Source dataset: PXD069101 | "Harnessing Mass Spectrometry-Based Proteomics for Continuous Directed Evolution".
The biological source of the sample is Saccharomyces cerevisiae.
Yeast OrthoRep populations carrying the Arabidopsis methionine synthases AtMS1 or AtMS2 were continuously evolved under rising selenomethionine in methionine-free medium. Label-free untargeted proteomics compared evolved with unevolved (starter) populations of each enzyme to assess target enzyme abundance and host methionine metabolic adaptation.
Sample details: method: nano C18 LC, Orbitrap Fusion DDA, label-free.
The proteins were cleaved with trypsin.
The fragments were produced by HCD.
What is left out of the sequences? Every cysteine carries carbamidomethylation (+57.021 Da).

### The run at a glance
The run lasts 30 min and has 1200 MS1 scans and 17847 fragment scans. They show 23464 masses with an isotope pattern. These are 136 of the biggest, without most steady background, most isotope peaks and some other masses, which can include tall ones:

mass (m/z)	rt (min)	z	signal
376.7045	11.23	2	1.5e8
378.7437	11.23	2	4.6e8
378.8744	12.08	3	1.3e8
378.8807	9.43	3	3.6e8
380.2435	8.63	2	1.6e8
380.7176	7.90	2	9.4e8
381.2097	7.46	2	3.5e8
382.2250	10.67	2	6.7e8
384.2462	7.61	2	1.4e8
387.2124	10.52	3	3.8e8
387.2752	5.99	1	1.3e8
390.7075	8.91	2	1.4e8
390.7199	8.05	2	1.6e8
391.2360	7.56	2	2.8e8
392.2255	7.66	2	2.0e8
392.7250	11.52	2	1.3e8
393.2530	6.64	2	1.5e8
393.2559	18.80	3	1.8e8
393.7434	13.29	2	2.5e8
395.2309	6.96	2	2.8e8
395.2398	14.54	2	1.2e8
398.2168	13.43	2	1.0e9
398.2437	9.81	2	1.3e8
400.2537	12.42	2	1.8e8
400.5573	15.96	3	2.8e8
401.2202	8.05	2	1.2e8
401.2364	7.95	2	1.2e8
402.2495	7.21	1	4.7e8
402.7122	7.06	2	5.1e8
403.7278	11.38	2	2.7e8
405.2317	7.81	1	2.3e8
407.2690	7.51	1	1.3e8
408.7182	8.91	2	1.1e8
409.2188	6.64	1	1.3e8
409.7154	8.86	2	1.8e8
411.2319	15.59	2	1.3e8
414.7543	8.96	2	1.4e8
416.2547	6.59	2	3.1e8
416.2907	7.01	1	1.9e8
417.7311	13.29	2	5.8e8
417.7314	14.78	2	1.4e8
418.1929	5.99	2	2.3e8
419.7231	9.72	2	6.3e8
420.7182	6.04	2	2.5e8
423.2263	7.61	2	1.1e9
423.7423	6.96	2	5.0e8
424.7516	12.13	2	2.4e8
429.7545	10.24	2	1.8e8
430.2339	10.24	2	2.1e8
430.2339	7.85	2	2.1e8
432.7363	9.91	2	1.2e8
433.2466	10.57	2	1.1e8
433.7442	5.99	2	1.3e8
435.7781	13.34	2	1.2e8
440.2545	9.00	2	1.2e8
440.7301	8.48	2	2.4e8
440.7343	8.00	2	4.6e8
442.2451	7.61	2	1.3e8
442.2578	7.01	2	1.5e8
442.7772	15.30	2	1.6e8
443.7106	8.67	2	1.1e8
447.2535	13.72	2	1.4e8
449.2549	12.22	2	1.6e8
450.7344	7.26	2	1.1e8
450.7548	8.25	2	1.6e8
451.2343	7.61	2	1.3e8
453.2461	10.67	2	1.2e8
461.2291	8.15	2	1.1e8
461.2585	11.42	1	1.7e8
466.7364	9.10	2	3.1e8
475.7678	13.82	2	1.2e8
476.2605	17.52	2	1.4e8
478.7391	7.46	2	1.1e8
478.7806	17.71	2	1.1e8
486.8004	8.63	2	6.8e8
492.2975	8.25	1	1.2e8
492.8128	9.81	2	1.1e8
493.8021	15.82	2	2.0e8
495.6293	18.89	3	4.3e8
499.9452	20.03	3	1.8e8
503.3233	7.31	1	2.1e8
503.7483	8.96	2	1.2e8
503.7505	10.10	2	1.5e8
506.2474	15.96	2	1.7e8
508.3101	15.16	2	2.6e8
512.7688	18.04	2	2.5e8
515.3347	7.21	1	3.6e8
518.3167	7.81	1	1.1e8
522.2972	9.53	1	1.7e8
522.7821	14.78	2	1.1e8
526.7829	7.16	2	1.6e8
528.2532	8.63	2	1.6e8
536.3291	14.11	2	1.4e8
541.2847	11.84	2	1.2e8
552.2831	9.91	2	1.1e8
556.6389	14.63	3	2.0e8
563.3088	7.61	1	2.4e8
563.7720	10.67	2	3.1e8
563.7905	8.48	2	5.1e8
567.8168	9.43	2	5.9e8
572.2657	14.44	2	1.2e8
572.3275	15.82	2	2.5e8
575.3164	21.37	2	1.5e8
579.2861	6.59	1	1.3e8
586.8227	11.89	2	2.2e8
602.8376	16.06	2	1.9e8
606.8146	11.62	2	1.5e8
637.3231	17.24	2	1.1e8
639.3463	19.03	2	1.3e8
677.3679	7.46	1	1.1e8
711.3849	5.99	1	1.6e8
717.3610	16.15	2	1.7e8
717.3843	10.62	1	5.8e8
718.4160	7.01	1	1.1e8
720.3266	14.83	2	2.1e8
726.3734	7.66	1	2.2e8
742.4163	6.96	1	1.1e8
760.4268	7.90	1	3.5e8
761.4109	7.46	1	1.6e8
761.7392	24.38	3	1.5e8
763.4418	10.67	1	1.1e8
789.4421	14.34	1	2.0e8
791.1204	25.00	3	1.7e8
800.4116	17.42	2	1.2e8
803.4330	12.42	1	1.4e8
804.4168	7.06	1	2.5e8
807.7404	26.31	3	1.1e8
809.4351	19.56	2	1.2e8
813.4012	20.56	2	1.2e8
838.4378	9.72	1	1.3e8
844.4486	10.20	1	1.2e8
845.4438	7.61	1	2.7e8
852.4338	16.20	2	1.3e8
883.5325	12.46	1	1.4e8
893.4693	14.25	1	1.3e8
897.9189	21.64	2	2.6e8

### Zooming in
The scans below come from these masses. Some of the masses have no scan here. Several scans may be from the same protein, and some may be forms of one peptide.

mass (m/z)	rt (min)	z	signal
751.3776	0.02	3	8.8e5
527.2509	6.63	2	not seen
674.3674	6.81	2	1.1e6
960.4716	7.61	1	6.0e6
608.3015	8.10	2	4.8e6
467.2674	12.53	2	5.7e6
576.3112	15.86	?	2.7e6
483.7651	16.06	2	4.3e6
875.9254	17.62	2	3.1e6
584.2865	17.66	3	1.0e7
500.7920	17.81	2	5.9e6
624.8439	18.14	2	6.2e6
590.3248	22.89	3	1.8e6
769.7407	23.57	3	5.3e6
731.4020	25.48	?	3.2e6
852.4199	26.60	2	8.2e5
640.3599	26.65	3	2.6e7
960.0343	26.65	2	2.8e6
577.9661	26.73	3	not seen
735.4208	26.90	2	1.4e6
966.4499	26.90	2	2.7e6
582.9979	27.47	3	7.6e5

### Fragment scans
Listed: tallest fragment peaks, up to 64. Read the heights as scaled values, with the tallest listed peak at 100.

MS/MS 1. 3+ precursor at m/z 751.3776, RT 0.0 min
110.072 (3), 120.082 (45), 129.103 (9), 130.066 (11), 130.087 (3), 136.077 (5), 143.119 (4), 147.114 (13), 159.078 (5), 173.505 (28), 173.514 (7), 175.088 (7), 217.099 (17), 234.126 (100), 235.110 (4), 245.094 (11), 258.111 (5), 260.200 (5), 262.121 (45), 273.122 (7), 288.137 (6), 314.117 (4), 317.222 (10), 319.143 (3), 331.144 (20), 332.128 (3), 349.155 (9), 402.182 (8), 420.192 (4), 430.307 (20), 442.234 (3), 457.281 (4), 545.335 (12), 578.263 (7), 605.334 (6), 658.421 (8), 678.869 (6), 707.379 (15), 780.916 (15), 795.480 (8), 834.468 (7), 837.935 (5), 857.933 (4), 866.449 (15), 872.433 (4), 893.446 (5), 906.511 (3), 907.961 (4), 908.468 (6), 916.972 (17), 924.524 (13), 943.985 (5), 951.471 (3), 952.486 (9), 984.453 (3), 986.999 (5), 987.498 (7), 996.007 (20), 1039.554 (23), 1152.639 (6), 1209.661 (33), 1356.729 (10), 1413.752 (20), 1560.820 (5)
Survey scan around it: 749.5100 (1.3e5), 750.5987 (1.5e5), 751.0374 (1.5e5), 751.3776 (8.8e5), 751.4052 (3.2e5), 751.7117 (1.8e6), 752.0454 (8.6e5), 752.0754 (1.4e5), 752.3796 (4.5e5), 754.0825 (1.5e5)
Sequence: NFSATGNFGFGIDEHIDLGIK 0.99
Source protein: Large ribosomal subunit protein uL5A (RPL11A, P0C0W9) (or a close relative)
Interpreted peaks: 234.126 a2 | 120.082 F immonium | 262.121 b2 | 1209.661 y11 | 1039.554 y9 | 430.307 y4 | 996.007 y19²⁺ | 1413.752 y13 | 331.144 b3-H2O | 217.099 internal FS-H2O | 916.972 y17²⁺ | 866.449 y16²⁺ | 707.379 y13²⁺ | 780.916 y14²⁺ | 924.524 y8 | 147.114 y1 | 545.335 y5 | 245.094 b2-NH3 | 1356.729 y12 | 317.222 y3 | 129.103 y1-H2O | 952.486 y18²⁺ | 349.155 b3 | 658.421 y6 | 402.182 b4-H2O | 795.480 y7 | 987.498 y19-NH3²⁺ | 578.263 b6 | 273.122 internal TGN | 1152.639 y10 | 678.869 y12²⁺ | 908.468 y17-H2O²⁺+i | 605.334 y11²⁺ | 1560.820 y14 | 837.935 y15²⁺ | 159.078 internal SA | 986.999 y19-H2O²⁺ | 943.985 y18-NH3²⁺ | 260.200 y2 | 235.110 internal FS | 420.192 b4 | 907.961 y17-H2O²⁺ | 857.933 y16-NH3²⁺ | 332.128 b3-NH3 | 110.072 H immonium | 906.511 y8-H2O | 319.143 internal GNF | 130.087 y1-NH3

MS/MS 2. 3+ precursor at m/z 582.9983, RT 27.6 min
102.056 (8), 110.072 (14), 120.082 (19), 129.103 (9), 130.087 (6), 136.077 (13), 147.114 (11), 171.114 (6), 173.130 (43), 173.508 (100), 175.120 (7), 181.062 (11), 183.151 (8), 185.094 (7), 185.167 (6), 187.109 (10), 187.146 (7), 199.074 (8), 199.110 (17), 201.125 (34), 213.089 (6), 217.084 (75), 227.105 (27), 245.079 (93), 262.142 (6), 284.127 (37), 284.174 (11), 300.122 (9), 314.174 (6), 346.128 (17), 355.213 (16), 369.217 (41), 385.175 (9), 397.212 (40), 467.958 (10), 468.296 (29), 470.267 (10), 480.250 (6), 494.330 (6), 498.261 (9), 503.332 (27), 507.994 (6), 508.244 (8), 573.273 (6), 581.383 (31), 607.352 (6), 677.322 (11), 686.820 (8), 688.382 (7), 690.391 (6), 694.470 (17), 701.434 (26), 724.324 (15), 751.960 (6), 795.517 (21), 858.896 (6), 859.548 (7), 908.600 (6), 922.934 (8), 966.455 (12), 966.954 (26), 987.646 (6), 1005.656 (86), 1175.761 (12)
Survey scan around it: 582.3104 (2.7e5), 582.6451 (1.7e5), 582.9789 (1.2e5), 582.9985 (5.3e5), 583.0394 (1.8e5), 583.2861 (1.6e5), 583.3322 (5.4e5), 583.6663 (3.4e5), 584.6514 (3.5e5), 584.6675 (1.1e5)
Sequence: DETPEGLPLTILLAHK 0.99
Source protein: S-adenosylmethionine synthase 2 (SAM2, P19358) (or a close relative)
Interpreted peaks: 245.079 b2 | 1005.656 y9 | 217.084 a2 | 397.212 internal PEGL | 284.127 internal PEG | 581.383 y5 | 468.296 y4 | 503.332 y9²⁺ | 227.105 internal PE | 701.434 y13²⁺ | 795.517 y7 | 346.128 b3 | 694.470 y6 | 199.110 internal TP | 355.213 y3 | 724.324 b7-H2O | 110.072 H immonium | 1175.761 y11 | 147.114 y1 | 284.174 y2 | 467.958 y13³⁺ | 385.175 internal TPEG | 129.103 y1-H2O | 102.056 E immonium | 987.646 y9-H2O | 908.600 y8 | 494.330 y9-H2O²⁺ | 130.087 y1-NH3 | 171.114 internal GL | 751.960 y14²⁺ | 607.352 internal PEGLPL

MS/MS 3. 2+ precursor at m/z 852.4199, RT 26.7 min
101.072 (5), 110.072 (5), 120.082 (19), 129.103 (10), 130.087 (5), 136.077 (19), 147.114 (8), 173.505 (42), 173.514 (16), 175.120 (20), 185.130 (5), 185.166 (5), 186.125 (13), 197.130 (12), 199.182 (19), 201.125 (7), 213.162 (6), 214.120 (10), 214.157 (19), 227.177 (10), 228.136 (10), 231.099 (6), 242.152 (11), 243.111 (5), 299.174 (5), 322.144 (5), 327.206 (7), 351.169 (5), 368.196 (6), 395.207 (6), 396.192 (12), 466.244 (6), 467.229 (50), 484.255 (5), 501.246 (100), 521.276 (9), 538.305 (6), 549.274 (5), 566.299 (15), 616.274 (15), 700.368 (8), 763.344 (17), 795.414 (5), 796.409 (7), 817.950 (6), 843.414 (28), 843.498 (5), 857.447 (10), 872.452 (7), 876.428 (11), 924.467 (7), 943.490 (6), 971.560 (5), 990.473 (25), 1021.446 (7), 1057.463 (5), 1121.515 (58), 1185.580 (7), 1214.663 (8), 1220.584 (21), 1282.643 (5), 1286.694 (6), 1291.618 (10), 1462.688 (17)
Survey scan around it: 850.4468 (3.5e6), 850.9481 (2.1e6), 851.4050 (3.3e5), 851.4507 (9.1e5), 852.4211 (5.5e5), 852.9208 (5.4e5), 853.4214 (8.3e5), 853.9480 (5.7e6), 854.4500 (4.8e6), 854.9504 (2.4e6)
Sequence: QLGNAVMNLFDPNDR 0.99
Source protein: Alpha-mannosidase (AMS1, P22855)
Interpreted peaks: 501.246 y4 | 1121.515 y9 | 467.229 b5-NH3 | 843.414 prec-H2O²⁺ | 990.473 y8 | 1220.584 y10 | 175.120 y1 | 214.157 a2 | 120.082 F immonium | 1462.688 y13 | 763.344 y6 | 616.274 y5 | 566.299 b6-NH3 | 396.192 b4-NH3 | 242.152 b2 | 876.428 y7 | 228.136 internal NL | 1291.618 y11 | 1185.580 b11-H2O | 924.467 b9-NH3 | 395.207 b4-H2O | 466.244 b5-H2O | 299.174 b3 | 1282.643 b12-H2O | 243.111 internal GNA | 101.072 a1 | 484.255 b5

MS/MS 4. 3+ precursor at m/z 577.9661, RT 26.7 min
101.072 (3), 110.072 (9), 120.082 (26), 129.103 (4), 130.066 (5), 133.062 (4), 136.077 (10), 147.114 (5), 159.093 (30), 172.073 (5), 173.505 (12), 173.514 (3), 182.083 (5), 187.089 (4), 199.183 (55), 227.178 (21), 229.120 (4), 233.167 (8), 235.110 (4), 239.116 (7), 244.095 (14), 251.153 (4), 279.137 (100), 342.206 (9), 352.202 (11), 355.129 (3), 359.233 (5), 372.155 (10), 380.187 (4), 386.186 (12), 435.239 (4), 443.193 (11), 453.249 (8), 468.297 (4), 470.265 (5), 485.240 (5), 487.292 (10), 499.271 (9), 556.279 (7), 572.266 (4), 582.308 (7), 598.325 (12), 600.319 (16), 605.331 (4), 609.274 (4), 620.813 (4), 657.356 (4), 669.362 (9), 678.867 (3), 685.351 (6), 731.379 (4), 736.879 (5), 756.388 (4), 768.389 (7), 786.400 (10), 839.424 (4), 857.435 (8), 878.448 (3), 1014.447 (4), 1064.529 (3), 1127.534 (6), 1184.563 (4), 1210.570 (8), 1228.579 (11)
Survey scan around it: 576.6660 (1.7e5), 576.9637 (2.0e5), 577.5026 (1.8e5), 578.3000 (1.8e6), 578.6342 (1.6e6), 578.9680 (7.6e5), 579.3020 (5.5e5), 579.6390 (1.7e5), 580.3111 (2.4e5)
Sequence: GNFGFGIDEHIDLGIK 0.45; alternatively something else 0.55
Source protein: Large ribosomal subunit protein uL5A (RPL11A, P0C0W9) (or a close relative), if the peptide is right
Interpreted peaks: 120.082 F immonium | 110.072 H immonium | 172.073 b2 | 147.114 y1 | 605.331 y11²⁺ | 129.103 y1-H2O | 678.867 y12²⁺

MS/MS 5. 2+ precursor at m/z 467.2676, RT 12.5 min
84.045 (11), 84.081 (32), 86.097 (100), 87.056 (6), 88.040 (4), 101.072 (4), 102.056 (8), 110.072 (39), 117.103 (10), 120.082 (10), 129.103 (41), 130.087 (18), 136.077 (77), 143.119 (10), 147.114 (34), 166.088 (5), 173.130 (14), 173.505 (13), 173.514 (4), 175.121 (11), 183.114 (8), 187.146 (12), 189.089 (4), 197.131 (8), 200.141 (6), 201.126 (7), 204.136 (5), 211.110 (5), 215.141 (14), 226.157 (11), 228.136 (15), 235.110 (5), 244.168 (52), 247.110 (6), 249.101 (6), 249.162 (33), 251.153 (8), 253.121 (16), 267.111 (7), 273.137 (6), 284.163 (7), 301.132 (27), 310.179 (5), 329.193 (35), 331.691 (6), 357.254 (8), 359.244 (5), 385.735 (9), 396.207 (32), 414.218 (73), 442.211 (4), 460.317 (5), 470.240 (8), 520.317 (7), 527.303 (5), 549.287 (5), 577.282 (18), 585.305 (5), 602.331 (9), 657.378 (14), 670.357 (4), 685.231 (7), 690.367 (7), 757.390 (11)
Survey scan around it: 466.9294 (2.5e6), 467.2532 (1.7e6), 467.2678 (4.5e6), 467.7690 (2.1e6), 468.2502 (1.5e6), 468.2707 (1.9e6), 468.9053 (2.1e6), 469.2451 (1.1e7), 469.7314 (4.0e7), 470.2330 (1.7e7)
Sequence: YLHYIPK 0.99
Source protein: Small ribosomal subunit protein uS17A (RPS11A, P0CX47)
Interpreted peaks: 86.097 L/I immonium | 136.077 Y immonium | 414.218 b3 | 244.168 y2 | 129.103 y1-H2O | 110.072 H immonium | 329.193 y5²⁺ | 147.114 y1 | 249.162 a2 | 84.081 K-NH3 immonium | 396.207 b3-H2O | 301.132 internal HY | 130.087 y1-NH3 | 577.282 b4 | 657.378 y5 | 226.157 y2-H2O | 385.735 y6²⁺ | 357.254 y3 | 251.153 internal LH | 520.317 y4 | 690.367 b5 | 273.137 internal HY-CO | 549.287 a4 | 527.303 internal LHYI

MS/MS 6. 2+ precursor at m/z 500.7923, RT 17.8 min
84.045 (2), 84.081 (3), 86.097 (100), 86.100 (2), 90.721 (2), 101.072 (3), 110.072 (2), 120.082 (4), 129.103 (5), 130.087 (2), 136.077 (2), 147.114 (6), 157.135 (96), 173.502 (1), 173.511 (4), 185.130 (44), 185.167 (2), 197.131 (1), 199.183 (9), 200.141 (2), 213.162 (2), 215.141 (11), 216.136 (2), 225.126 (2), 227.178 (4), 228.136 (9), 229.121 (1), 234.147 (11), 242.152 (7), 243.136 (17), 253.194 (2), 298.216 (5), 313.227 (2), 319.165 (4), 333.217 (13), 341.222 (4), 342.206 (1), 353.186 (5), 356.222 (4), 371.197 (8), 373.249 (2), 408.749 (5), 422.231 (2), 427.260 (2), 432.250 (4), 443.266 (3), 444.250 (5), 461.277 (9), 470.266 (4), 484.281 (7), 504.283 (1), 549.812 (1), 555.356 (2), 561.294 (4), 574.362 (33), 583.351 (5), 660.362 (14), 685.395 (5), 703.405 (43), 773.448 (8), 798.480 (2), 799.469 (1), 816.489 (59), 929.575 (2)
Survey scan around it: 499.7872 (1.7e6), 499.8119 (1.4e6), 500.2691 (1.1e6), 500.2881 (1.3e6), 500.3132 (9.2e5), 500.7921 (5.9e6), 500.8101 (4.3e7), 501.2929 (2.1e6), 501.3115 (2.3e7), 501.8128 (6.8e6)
Sequence: GGLIVELGDK 0.99
Source protein: ATP synthase subunit 5, mitochondrial (ATP5, P09457)
Interpreted peaks: 86.097 L/I immonium | 660.362 y6 | 228.136 b3 | 773.448 y7 | 147.114 y1 | 129.103 y1-H2O | 561.294 y5 | 432.250 y4 | 341.222 b4 | 319.165 y3 | 84.081 K-NH3 immonium | 130.087 y1-NH3 | 200.141 a3 | 313.227 a4 | 84.045 E-H2O immonium | 342.206 internal IVE

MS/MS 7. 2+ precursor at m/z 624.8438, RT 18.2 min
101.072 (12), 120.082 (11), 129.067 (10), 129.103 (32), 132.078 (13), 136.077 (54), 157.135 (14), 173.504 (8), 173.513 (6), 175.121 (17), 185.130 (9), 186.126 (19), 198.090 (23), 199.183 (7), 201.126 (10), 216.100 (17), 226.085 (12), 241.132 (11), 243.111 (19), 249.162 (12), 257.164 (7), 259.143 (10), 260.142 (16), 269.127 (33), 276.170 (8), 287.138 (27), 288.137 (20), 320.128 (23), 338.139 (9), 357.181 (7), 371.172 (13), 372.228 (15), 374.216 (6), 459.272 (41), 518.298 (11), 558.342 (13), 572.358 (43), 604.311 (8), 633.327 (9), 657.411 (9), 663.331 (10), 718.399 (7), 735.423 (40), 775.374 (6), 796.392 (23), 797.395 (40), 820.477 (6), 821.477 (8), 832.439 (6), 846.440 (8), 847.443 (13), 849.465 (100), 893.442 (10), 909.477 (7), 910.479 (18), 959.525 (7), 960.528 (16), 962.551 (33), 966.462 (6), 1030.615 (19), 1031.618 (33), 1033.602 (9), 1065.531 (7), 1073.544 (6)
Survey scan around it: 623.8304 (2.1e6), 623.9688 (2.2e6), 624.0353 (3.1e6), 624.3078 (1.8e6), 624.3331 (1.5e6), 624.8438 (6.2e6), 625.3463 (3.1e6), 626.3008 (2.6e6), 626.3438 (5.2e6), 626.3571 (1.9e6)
Sequence: AGSAINYIGNIR 0.99
Source protein: Homocitrate dehydratase, mitochondrial (ACO2, P39533)
Interpreted peaks: 849.465 y7 | 136.077 Y immonium | 572.358 y5 | 459.272 y4 | 735.423 y6 | 962.551 y8 | 269.127 b4-H2O | 287.138 b4 | 198.090 b3-H2O | 175.121 y1 | 216.100 b3 | 157.135 internal AI-CO | 847.443 b9 | 101.072 a2 | 129.067 b2 | 259.143 a4 | 185.130 internal AI | 718.399 y6-NH3 | 832.439 y7-NH3

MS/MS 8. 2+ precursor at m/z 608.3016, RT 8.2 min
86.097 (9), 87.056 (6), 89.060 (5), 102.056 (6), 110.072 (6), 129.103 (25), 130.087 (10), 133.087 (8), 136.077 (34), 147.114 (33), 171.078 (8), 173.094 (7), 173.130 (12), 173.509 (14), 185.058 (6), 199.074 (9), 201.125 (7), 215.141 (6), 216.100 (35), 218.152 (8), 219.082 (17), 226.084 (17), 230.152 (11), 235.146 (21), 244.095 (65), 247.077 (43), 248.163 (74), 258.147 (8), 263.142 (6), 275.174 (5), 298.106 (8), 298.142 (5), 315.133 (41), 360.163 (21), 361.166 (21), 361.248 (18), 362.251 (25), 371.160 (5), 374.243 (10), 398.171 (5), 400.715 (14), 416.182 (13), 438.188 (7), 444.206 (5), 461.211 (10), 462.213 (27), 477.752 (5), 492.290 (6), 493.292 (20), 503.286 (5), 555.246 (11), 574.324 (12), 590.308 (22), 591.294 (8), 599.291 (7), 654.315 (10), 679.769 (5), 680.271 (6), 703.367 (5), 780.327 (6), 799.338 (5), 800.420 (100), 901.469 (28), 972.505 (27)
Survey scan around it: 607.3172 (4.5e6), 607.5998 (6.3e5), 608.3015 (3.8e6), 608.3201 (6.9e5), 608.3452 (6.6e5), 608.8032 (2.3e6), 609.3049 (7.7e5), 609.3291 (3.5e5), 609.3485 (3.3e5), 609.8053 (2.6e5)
Sequence: NEATPEAEQVK 0.98
Source protein: Protein ZEO1 (ZEO1, Q08245)
Interpreted peaks: 800.420 y7 | 244.095 b2 | 315.133 b3 | 216.100 a2 | 147.114 y1 | 901.469 y8 | 972.505 y9 | 129.103 y1-H2O | 226.084 b2-H2O | 400.715 y7²⁺ | 416.182 b4 | 574.324 y5 | 555.246 internal PEAEQ | 130.087 y1-NH3 | 374.243 y3 | 654.315 internal PEAEQV | 298.106 b3-NH3 | 599.291 prec-H2O²⁺ | 173.094 internal AT | 102.056 E immonium | 87.056 a1 | 298.142 internal PEA | 477.752 y9-H2O²⁺ | 503.286 y4 | 703.367 y6 | 398.171 b4-H2O

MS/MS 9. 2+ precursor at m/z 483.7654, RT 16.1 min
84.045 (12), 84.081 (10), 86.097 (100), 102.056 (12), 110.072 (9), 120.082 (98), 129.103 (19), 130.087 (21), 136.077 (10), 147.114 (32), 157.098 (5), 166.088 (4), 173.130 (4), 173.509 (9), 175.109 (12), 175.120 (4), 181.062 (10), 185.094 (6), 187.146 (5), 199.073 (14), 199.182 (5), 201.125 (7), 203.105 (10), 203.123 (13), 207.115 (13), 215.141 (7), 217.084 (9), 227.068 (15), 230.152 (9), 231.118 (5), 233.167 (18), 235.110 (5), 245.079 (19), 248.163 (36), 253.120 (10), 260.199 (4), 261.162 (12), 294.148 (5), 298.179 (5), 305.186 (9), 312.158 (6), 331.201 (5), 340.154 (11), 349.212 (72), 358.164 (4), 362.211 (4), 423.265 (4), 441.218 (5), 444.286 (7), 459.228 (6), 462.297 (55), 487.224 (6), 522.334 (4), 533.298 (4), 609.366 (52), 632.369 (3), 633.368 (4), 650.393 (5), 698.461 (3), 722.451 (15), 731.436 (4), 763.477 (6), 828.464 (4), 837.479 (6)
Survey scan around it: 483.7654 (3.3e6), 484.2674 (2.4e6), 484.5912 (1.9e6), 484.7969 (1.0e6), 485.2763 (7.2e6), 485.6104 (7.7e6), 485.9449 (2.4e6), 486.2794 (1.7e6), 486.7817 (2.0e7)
Sequence: EDLFITTK 0.99
Source protein: D-arabinose dehydrogenase [NAD(P)+] heavy chain (ARA1, P38115)
Interpreted peaks: 86.097 L/I immonium | 120.082 F immonium | 349.212 y3 | 462.297 y4 | 609.366 y5 | 248.163 y2 | 147.114 y1 | 130.087 y1-NH3 | 129.103 y1-H2O | 245.079 b2 | 233.167 internal LF-CO | 227.068 b2-H2O | 722.451 y6 | 261.162 internal LF | 175.109 internal TT-CO | 102.056 a1 | 84.045 E-H2O immonium | 340.154 b3-H2O | 84.081 K-NH3 immonium | 203.105 internal TT | 217.084 a2 | 230.152 y2-H2O | 305.186 y5²⁺ | 215.141 internal IT | 444.286 y4-H2O | 185.094 internal TT-H2O | 487.224 b4-H2O | 837.479 y7 | 187.146 internal IT-CO | 331.201 y3-H2O | 358.164 b3 | 362.211 internal FIT

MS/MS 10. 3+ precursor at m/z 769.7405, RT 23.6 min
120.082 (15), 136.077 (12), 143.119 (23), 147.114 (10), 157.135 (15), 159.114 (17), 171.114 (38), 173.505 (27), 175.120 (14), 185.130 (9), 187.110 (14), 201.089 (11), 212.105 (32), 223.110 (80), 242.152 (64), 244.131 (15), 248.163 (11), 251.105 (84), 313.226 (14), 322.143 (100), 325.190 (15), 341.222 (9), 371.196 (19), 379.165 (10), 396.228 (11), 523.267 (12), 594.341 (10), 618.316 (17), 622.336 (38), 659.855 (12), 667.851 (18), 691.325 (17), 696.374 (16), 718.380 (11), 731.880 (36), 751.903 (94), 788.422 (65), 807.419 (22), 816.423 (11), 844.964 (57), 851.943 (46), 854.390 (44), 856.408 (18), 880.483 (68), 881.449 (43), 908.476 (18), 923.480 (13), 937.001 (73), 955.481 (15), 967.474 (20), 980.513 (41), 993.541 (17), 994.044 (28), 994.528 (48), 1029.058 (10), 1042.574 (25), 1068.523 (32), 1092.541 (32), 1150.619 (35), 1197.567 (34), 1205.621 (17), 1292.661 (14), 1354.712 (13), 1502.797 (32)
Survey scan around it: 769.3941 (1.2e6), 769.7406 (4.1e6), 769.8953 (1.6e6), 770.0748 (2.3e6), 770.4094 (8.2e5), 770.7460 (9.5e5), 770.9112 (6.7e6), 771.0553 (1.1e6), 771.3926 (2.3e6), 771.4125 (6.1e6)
Sequence: SYAIGIAEPLSLHVDTYGTATK 0.99
Source protein: S-adenosylmethionine synthase 2 (SAM2, P19358) (or a close relative)
Interpreted peaks: 322.143 b3 | 751.903 y14²⁺ | 251.105 b2 | 223.110 a2 | 937.001 y18²⁺ | 242.152 internal AIG | 851.943 y16²⁺ | 171.114 internal IG | 1092.541 y10 | 1502.797 y14 | 994.044 y19²⁺+i | 143.119 internal IG-CO | 807.419 y15-H2O²⁺ | 371.196 y7²⁺ | 856.408 y8 | 1205.621 y11 | 993.541 y19²⁺ | 955.481 y9 | 157.135 internal AI-CO | 1292.661 y12 | 136.077 Y immonium | 201.089 internal AE | 248.163 y2 | 816.423 y15²⁺ | 1029.058 y20²⁺ | 147.114 y1 | 185.130 internal AI

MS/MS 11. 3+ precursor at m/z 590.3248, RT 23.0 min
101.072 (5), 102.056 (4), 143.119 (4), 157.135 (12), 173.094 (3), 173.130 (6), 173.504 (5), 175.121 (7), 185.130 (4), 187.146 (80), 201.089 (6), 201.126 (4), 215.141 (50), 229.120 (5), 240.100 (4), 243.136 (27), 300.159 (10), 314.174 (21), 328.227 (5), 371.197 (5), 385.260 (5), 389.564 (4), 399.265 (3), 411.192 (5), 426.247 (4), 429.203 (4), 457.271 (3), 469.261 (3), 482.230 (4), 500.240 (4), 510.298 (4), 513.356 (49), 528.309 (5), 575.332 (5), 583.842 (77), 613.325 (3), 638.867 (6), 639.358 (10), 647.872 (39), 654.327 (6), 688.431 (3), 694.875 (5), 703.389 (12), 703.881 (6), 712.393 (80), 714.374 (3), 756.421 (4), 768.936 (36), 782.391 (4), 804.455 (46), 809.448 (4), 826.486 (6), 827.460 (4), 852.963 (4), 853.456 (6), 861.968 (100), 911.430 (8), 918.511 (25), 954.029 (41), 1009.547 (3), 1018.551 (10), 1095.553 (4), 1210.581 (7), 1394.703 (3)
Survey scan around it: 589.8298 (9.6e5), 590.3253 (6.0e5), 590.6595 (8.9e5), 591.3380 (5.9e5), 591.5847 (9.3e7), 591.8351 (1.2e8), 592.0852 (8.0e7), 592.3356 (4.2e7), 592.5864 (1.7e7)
Sequence: NASPINDGAAAVILVSEK 0.40; alternatively something else 0.60
Source protein: Acetyl-CoA acetyltransferase (ERG10, P41338), if the peptide is right
Interpreted peaks: 911.430 b10 | 575.332 y5 | 102.056 E immonium | 688.431 y6 | 173.094 y3-H2O²⁺

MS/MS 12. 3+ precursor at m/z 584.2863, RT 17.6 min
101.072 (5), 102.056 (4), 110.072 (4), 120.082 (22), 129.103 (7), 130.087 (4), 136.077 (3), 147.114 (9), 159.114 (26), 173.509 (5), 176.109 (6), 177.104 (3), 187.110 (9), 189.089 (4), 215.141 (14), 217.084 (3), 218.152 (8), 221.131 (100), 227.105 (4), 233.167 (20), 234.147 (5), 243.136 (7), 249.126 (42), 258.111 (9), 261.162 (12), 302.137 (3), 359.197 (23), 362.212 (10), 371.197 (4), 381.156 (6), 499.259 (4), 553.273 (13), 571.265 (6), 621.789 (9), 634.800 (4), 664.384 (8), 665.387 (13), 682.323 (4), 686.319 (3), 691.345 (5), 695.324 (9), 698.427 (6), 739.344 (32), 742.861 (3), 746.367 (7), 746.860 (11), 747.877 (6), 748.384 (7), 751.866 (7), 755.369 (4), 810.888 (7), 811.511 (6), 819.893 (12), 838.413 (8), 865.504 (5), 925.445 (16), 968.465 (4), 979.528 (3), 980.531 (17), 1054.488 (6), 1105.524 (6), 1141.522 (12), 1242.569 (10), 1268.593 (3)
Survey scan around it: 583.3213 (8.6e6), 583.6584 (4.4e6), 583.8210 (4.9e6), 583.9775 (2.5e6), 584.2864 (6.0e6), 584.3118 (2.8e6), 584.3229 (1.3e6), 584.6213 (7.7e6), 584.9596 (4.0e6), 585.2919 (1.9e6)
Sequence: TFLFTSESVGEGHPDK 0.99
Source protein: S-adenosylmethionine synthase 2 (SAM2, P19358) (or a close relative)
Interpreted peaks: 221.131 a2 | 249.126 b2 | 739.344 y7 | 159.114 internal SV-CO | 359.197 y3 | 120.082 F immonium | 233.167 internal FL-CO | 925.445 y9 | 553.273 y5 | 1141.522 y11 | 261.162 internal FL | 1242.569 y12 | 362.212 b3 | 695.324 y13²⁺ | 621.789 y12²⁺ | 147.114 y1 | 187.110 internal SV | 838.413 y8 | 129.103 y1-H2O | 751.866 y14²⁺ | 571.265 y11²⁺ | 1054.488 y10 | 381.156 internal GEGH | 110.072 H immonium | 189.089 internal TS | 130.087 y1-NH3 | 102.056 E immonium | 682.323 y6 | 217.084 internal SE | 686.319 y13-H2O²⁺ | 742.861 y14-H2O²⁺

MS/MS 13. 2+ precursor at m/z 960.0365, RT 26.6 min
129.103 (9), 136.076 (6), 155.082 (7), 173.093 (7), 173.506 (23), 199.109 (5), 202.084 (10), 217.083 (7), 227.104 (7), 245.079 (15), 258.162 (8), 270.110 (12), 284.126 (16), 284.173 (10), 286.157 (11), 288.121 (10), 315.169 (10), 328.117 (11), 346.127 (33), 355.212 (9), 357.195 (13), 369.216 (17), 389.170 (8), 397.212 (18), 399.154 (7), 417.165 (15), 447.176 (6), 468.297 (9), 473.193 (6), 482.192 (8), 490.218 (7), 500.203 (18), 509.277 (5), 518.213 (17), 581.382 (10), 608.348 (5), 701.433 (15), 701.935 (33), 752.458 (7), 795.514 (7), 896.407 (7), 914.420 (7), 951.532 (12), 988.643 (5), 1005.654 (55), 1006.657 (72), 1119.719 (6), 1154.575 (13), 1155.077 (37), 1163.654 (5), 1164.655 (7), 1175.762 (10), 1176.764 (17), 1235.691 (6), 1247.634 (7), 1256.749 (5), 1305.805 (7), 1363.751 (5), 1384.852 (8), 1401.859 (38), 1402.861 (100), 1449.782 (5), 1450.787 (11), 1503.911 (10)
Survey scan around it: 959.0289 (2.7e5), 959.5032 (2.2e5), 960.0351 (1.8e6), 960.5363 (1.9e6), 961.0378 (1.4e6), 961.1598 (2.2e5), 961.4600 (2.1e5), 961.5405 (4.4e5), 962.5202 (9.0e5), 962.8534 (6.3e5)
Relative to scan 2, the neutral mass is about 172.09 Da heavier. Shared peaks include scan 2's y2, y3, y4, y5, y7, y9, y11 and y13²⁺. Shifted by that mass: that scan's b2 to 417.165 (b4 here), b3 to 518.213 (b5 here).
Sequence: ATDETPEGLPLTILLAHK 0.99
Source protein: S-adenosylmethionine synthase 2 (SAM2, P19358) (or a close relative)
Interpreted peaks: 1005.654 y9 | 1401.859 y13 | 346.127 internal TDE | 397.212 internal PEGL | 500.203 b5-H2O | 518.213 b5 | 284.126 internal PEG | 417.165 b4 | 701.433 y13²⁺ | 270.110 b3-H2O | 328.117 internal TDE-H2O | 1175.762 y11 | 581.382 y5 | 284.173 y2 | 288.121 b3 | 129.103 y1-H2O | 355.212 y3 | 468.297 y4 | 389.170 a4 | 173.093 b2 | 896.407 b9-H2O | 490.218 a5 | 155.082 b2-H2O | 914.420 b9 | 399.154 b4-H2O | 795.514 y7 | 447.176 internal TDET

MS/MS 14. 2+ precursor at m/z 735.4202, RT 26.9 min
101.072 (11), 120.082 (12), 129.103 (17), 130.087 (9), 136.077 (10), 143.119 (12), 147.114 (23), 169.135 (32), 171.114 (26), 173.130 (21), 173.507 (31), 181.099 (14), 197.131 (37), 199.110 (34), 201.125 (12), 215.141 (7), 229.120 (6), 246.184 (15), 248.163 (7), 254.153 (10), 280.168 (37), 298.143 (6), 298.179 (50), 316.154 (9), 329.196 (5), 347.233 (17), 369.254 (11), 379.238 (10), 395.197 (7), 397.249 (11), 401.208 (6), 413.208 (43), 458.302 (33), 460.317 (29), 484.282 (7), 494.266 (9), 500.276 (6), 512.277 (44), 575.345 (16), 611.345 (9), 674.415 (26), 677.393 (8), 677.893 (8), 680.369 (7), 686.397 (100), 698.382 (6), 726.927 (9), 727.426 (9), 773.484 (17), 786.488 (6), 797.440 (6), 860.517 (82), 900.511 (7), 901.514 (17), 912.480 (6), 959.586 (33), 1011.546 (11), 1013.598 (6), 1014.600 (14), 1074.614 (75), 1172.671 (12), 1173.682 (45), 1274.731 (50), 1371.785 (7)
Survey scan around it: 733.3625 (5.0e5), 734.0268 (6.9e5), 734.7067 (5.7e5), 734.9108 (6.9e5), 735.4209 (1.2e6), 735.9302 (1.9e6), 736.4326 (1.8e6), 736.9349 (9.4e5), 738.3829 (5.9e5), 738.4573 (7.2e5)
Sequence: GLQSAIDVLDPLTK 0.99
Source protein: 26S proteasome regulatory subunit RPN2 (RPN2, P32565)
Interpreted peaks: 458.302 y4 | 171.114 b2 | 147.114 y1 | 129.103 y1-H2O | 143.119 a2 | 101.072 Q immonium | 130.087 y1-NH3 | 900.511 y8 | 248.163 y2 | 1013.598 y9

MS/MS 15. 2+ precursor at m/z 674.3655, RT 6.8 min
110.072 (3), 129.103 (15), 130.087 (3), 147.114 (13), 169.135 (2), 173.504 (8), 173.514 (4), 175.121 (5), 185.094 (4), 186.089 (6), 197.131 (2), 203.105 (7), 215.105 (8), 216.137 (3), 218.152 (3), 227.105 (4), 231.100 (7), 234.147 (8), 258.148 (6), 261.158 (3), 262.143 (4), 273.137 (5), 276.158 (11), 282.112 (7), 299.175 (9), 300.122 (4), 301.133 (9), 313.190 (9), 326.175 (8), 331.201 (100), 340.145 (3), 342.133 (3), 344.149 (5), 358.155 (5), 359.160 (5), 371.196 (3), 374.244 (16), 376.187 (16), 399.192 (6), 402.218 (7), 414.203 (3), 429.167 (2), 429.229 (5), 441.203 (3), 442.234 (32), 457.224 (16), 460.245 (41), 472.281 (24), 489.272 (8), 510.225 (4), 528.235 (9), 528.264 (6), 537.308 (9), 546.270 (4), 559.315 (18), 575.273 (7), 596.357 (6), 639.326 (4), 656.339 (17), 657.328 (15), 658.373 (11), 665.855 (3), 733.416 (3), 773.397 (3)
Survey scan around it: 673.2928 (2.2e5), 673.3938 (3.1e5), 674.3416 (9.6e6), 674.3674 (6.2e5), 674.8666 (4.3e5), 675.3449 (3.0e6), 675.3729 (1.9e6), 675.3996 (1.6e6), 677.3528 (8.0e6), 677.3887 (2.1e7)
Sequence: TEAANKVEETKK 0.90
Source protein: Protein ZEO1 (ZEO1, Q08245)
Interpreted peaks: 559.315 y10²⁺ | 129.103 y1-H2O | 147.114 y1 | 203.105 a2 | 231.100 b2 | 528.264 b10-H2O²⁺ | 733.416 y6 | 665.855 prec-NH3²⁺ | 130.087 y1-NH3

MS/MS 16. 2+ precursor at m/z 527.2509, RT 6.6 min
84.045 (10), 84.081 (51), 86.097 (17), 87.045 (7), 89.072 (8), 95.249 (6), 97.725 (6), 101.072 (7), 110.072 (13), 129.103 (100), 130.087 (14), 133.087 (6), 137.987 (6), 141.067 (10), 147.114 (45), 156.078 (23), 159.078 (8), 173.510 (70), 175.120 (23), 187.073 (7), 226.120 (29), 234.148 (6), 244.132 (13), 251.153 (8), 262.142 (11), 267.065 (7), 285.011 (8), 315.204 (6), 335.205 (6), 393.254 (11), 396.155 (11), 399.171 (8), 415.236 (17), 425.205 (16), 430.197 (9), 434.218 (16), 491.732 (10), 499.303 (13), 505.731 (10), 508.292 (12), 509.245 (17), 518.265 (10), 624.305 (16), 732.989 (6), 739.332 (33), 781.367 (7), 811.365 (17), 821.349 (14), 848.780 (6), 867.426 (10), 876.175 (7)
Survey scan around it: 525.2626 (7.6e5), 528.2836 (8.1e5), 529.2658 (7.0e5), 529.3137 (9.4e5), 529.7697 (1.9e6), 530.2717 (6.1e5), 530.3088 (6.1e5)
Sequence: ADKDAQYDK 0.99
Source protein: Homocitrate dehydratase, mitochondrial (ACO2, P39533)
Interpreted peaks: 129.103 y1-H2O | 84.081 K-NH3 immonium | 147.114 y1 | 739.332 y6 | 425.205 y3 | 624.305 y5 | 434.218 y7²⁺ | 130.087 y1-NH3 | 244.132 y2-H2O | 262.142 y2 | 491.732 y8²⁺ | 867.426 y7 | 84.045 Q-NH3 immonium | 430.197 b4 | 159.078 a2 | 101.072 Q immonium | 187.073 b2

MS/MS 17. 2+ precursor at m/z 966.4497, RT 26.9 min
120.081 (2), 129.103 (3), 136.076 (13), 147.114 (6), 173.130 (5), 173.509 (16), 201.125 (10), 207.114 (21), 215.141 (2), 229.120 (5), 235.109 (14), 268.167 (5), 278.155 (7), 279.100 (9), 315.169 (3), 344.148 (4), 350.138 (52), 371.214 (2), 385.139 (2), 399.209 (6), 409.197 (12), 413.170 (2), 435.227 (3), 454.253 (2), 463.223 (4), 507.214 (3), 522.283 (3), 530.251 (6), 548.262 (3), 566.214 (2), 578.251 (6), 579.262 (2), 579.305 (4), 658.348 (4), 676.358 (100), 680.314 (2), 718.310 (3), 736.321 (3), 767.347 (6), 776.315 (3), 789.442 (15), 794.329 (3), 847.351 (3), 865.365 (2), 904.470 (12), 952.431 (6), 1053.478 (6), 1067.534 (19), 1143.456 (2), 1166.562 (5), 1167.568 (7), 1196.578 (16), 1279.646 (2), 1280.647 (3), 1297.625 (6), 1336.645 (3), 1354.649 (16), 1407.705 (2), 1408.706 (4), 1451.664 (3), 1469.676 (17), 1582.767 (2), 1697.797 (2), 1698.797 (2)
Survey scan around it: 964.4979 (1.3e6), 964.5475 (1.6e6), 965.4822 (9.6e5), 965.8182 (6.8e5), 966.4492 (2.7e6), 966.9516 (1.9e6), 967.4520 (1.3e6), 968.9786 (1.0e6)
Sequence: AYDLDGTEYDIPGLMMK 0.99
Source protein: Homocitrate dehydratase, mitochondrial (ACO2, P39533)
Interpreted peaks: 676.358 y6 | 350.138 b3 | 207.114 a2 | 1067.534 y9 | 1469.676 y13 | 1196.578 y10 | 1354.649 y12 | 789.442 y7 | 235.109 b2 | 136.076 Y immonium | 409.197 y3 | 904.470 y8 | 201.125 internal DL-CO | 279.100 internal YD | 278.155 y2 | 399.209 internal PGLM | 530.251 internal PGLMM | 1297.625 y11 | 147.114 y1 | 578.251 b5 | 268.167 internal IPG | 229.120 internal DL | 344.148 internal DLD | 463.223 b4 | 579.305 y5 | 129.103 y1-H2O | 522.283 y4 | 1336.645 y12-H2O | 1451.664 y13-H2O | 847.351 b8-H2O | 736.321 b7 | 435.227 a4 | 718.310 b7-H2O | 507.214 internal YDLD | 1698.797 y15+i | 865.365 b8 | 1582.767 y14 | 1697.797 y15 | 1143.456 b10

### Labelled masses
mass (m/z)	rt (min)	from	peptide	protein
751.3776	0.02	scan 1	NFSATGNFGFGIDEHIDLGIK	RPL11A (or a close relative)
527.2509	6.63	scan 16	ADKDAQYDK	ACO2
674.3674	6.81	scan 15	TEAANKVEETKK	ZEO1
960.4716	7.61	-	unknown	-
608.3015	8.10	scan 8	NEATPEAEQVK	ZEO1
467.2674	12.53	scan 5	YLHYIPK	RPS11A
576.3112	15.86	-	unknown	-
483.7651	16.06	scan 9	EDLFITTK	ARA1
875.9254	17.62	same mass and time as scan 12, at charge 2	TFLFTSESVGEGHPDK	SAM2 (or a close relative)
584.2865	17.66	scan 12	TFLFTSESVGEGHPDK	SAM2 (or a close relative)
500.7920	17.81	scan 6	GGLIVELGDK	ATP5
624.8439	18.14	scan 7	AGSAINYIGNIR	ACO2
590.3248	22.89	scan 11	NASPINDGAAAVILVSEK (only a guess)	ERG10, if the peptide is right
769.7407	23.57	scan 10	SYAIGIAEPLSLHVDTYGTATK	SAM2 (or a close relative)
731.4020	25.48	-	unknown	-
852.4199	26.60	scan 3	QLGNAVMNLFDPNDR	AMS1
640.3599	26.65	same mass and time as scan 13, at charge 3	ATDETPEGLPLTILLAHK	SAM2 (or a close relative)
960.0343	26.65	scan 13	ATDETPEGLPLTILLAHK	SAM2 (or a close relative)
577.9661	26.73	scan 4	GNFGFGIDEHIDLGIK (only a guess)	RPL11A (or a close relative), if the peptide is right
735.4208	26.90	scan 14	GLQSAIDVLDPLTK	RPN2
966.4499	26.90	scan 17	AYDLDGTEYDIPGLMMK	ACO2
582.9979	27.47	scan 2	DETPEGLPLTILLAHK	SAM2 (or a close relative)

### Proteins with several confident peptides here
- Scans 2, 10, 12 and 13: 4 peptides of S-adenosylmethionine synthase 2 (SAM2, P19358). These scans cover residues 6-21, 131-148 and 308-329 of its 384 residues. Each could also come from a close relative.
- Scans 7, 16 and 17: 3 peptides of Homocitrate dehydratase, mitochondrial (ACO2, P39533). These scans cover residues 328-336, 635-651 and 775-786 of its 789 residues.
- Scans 8 and 15: 2 peptides of Protein ZEO1 (ZEO1, Q08245). These scans cover residues 46-56 and 71-82 of its 113 residues.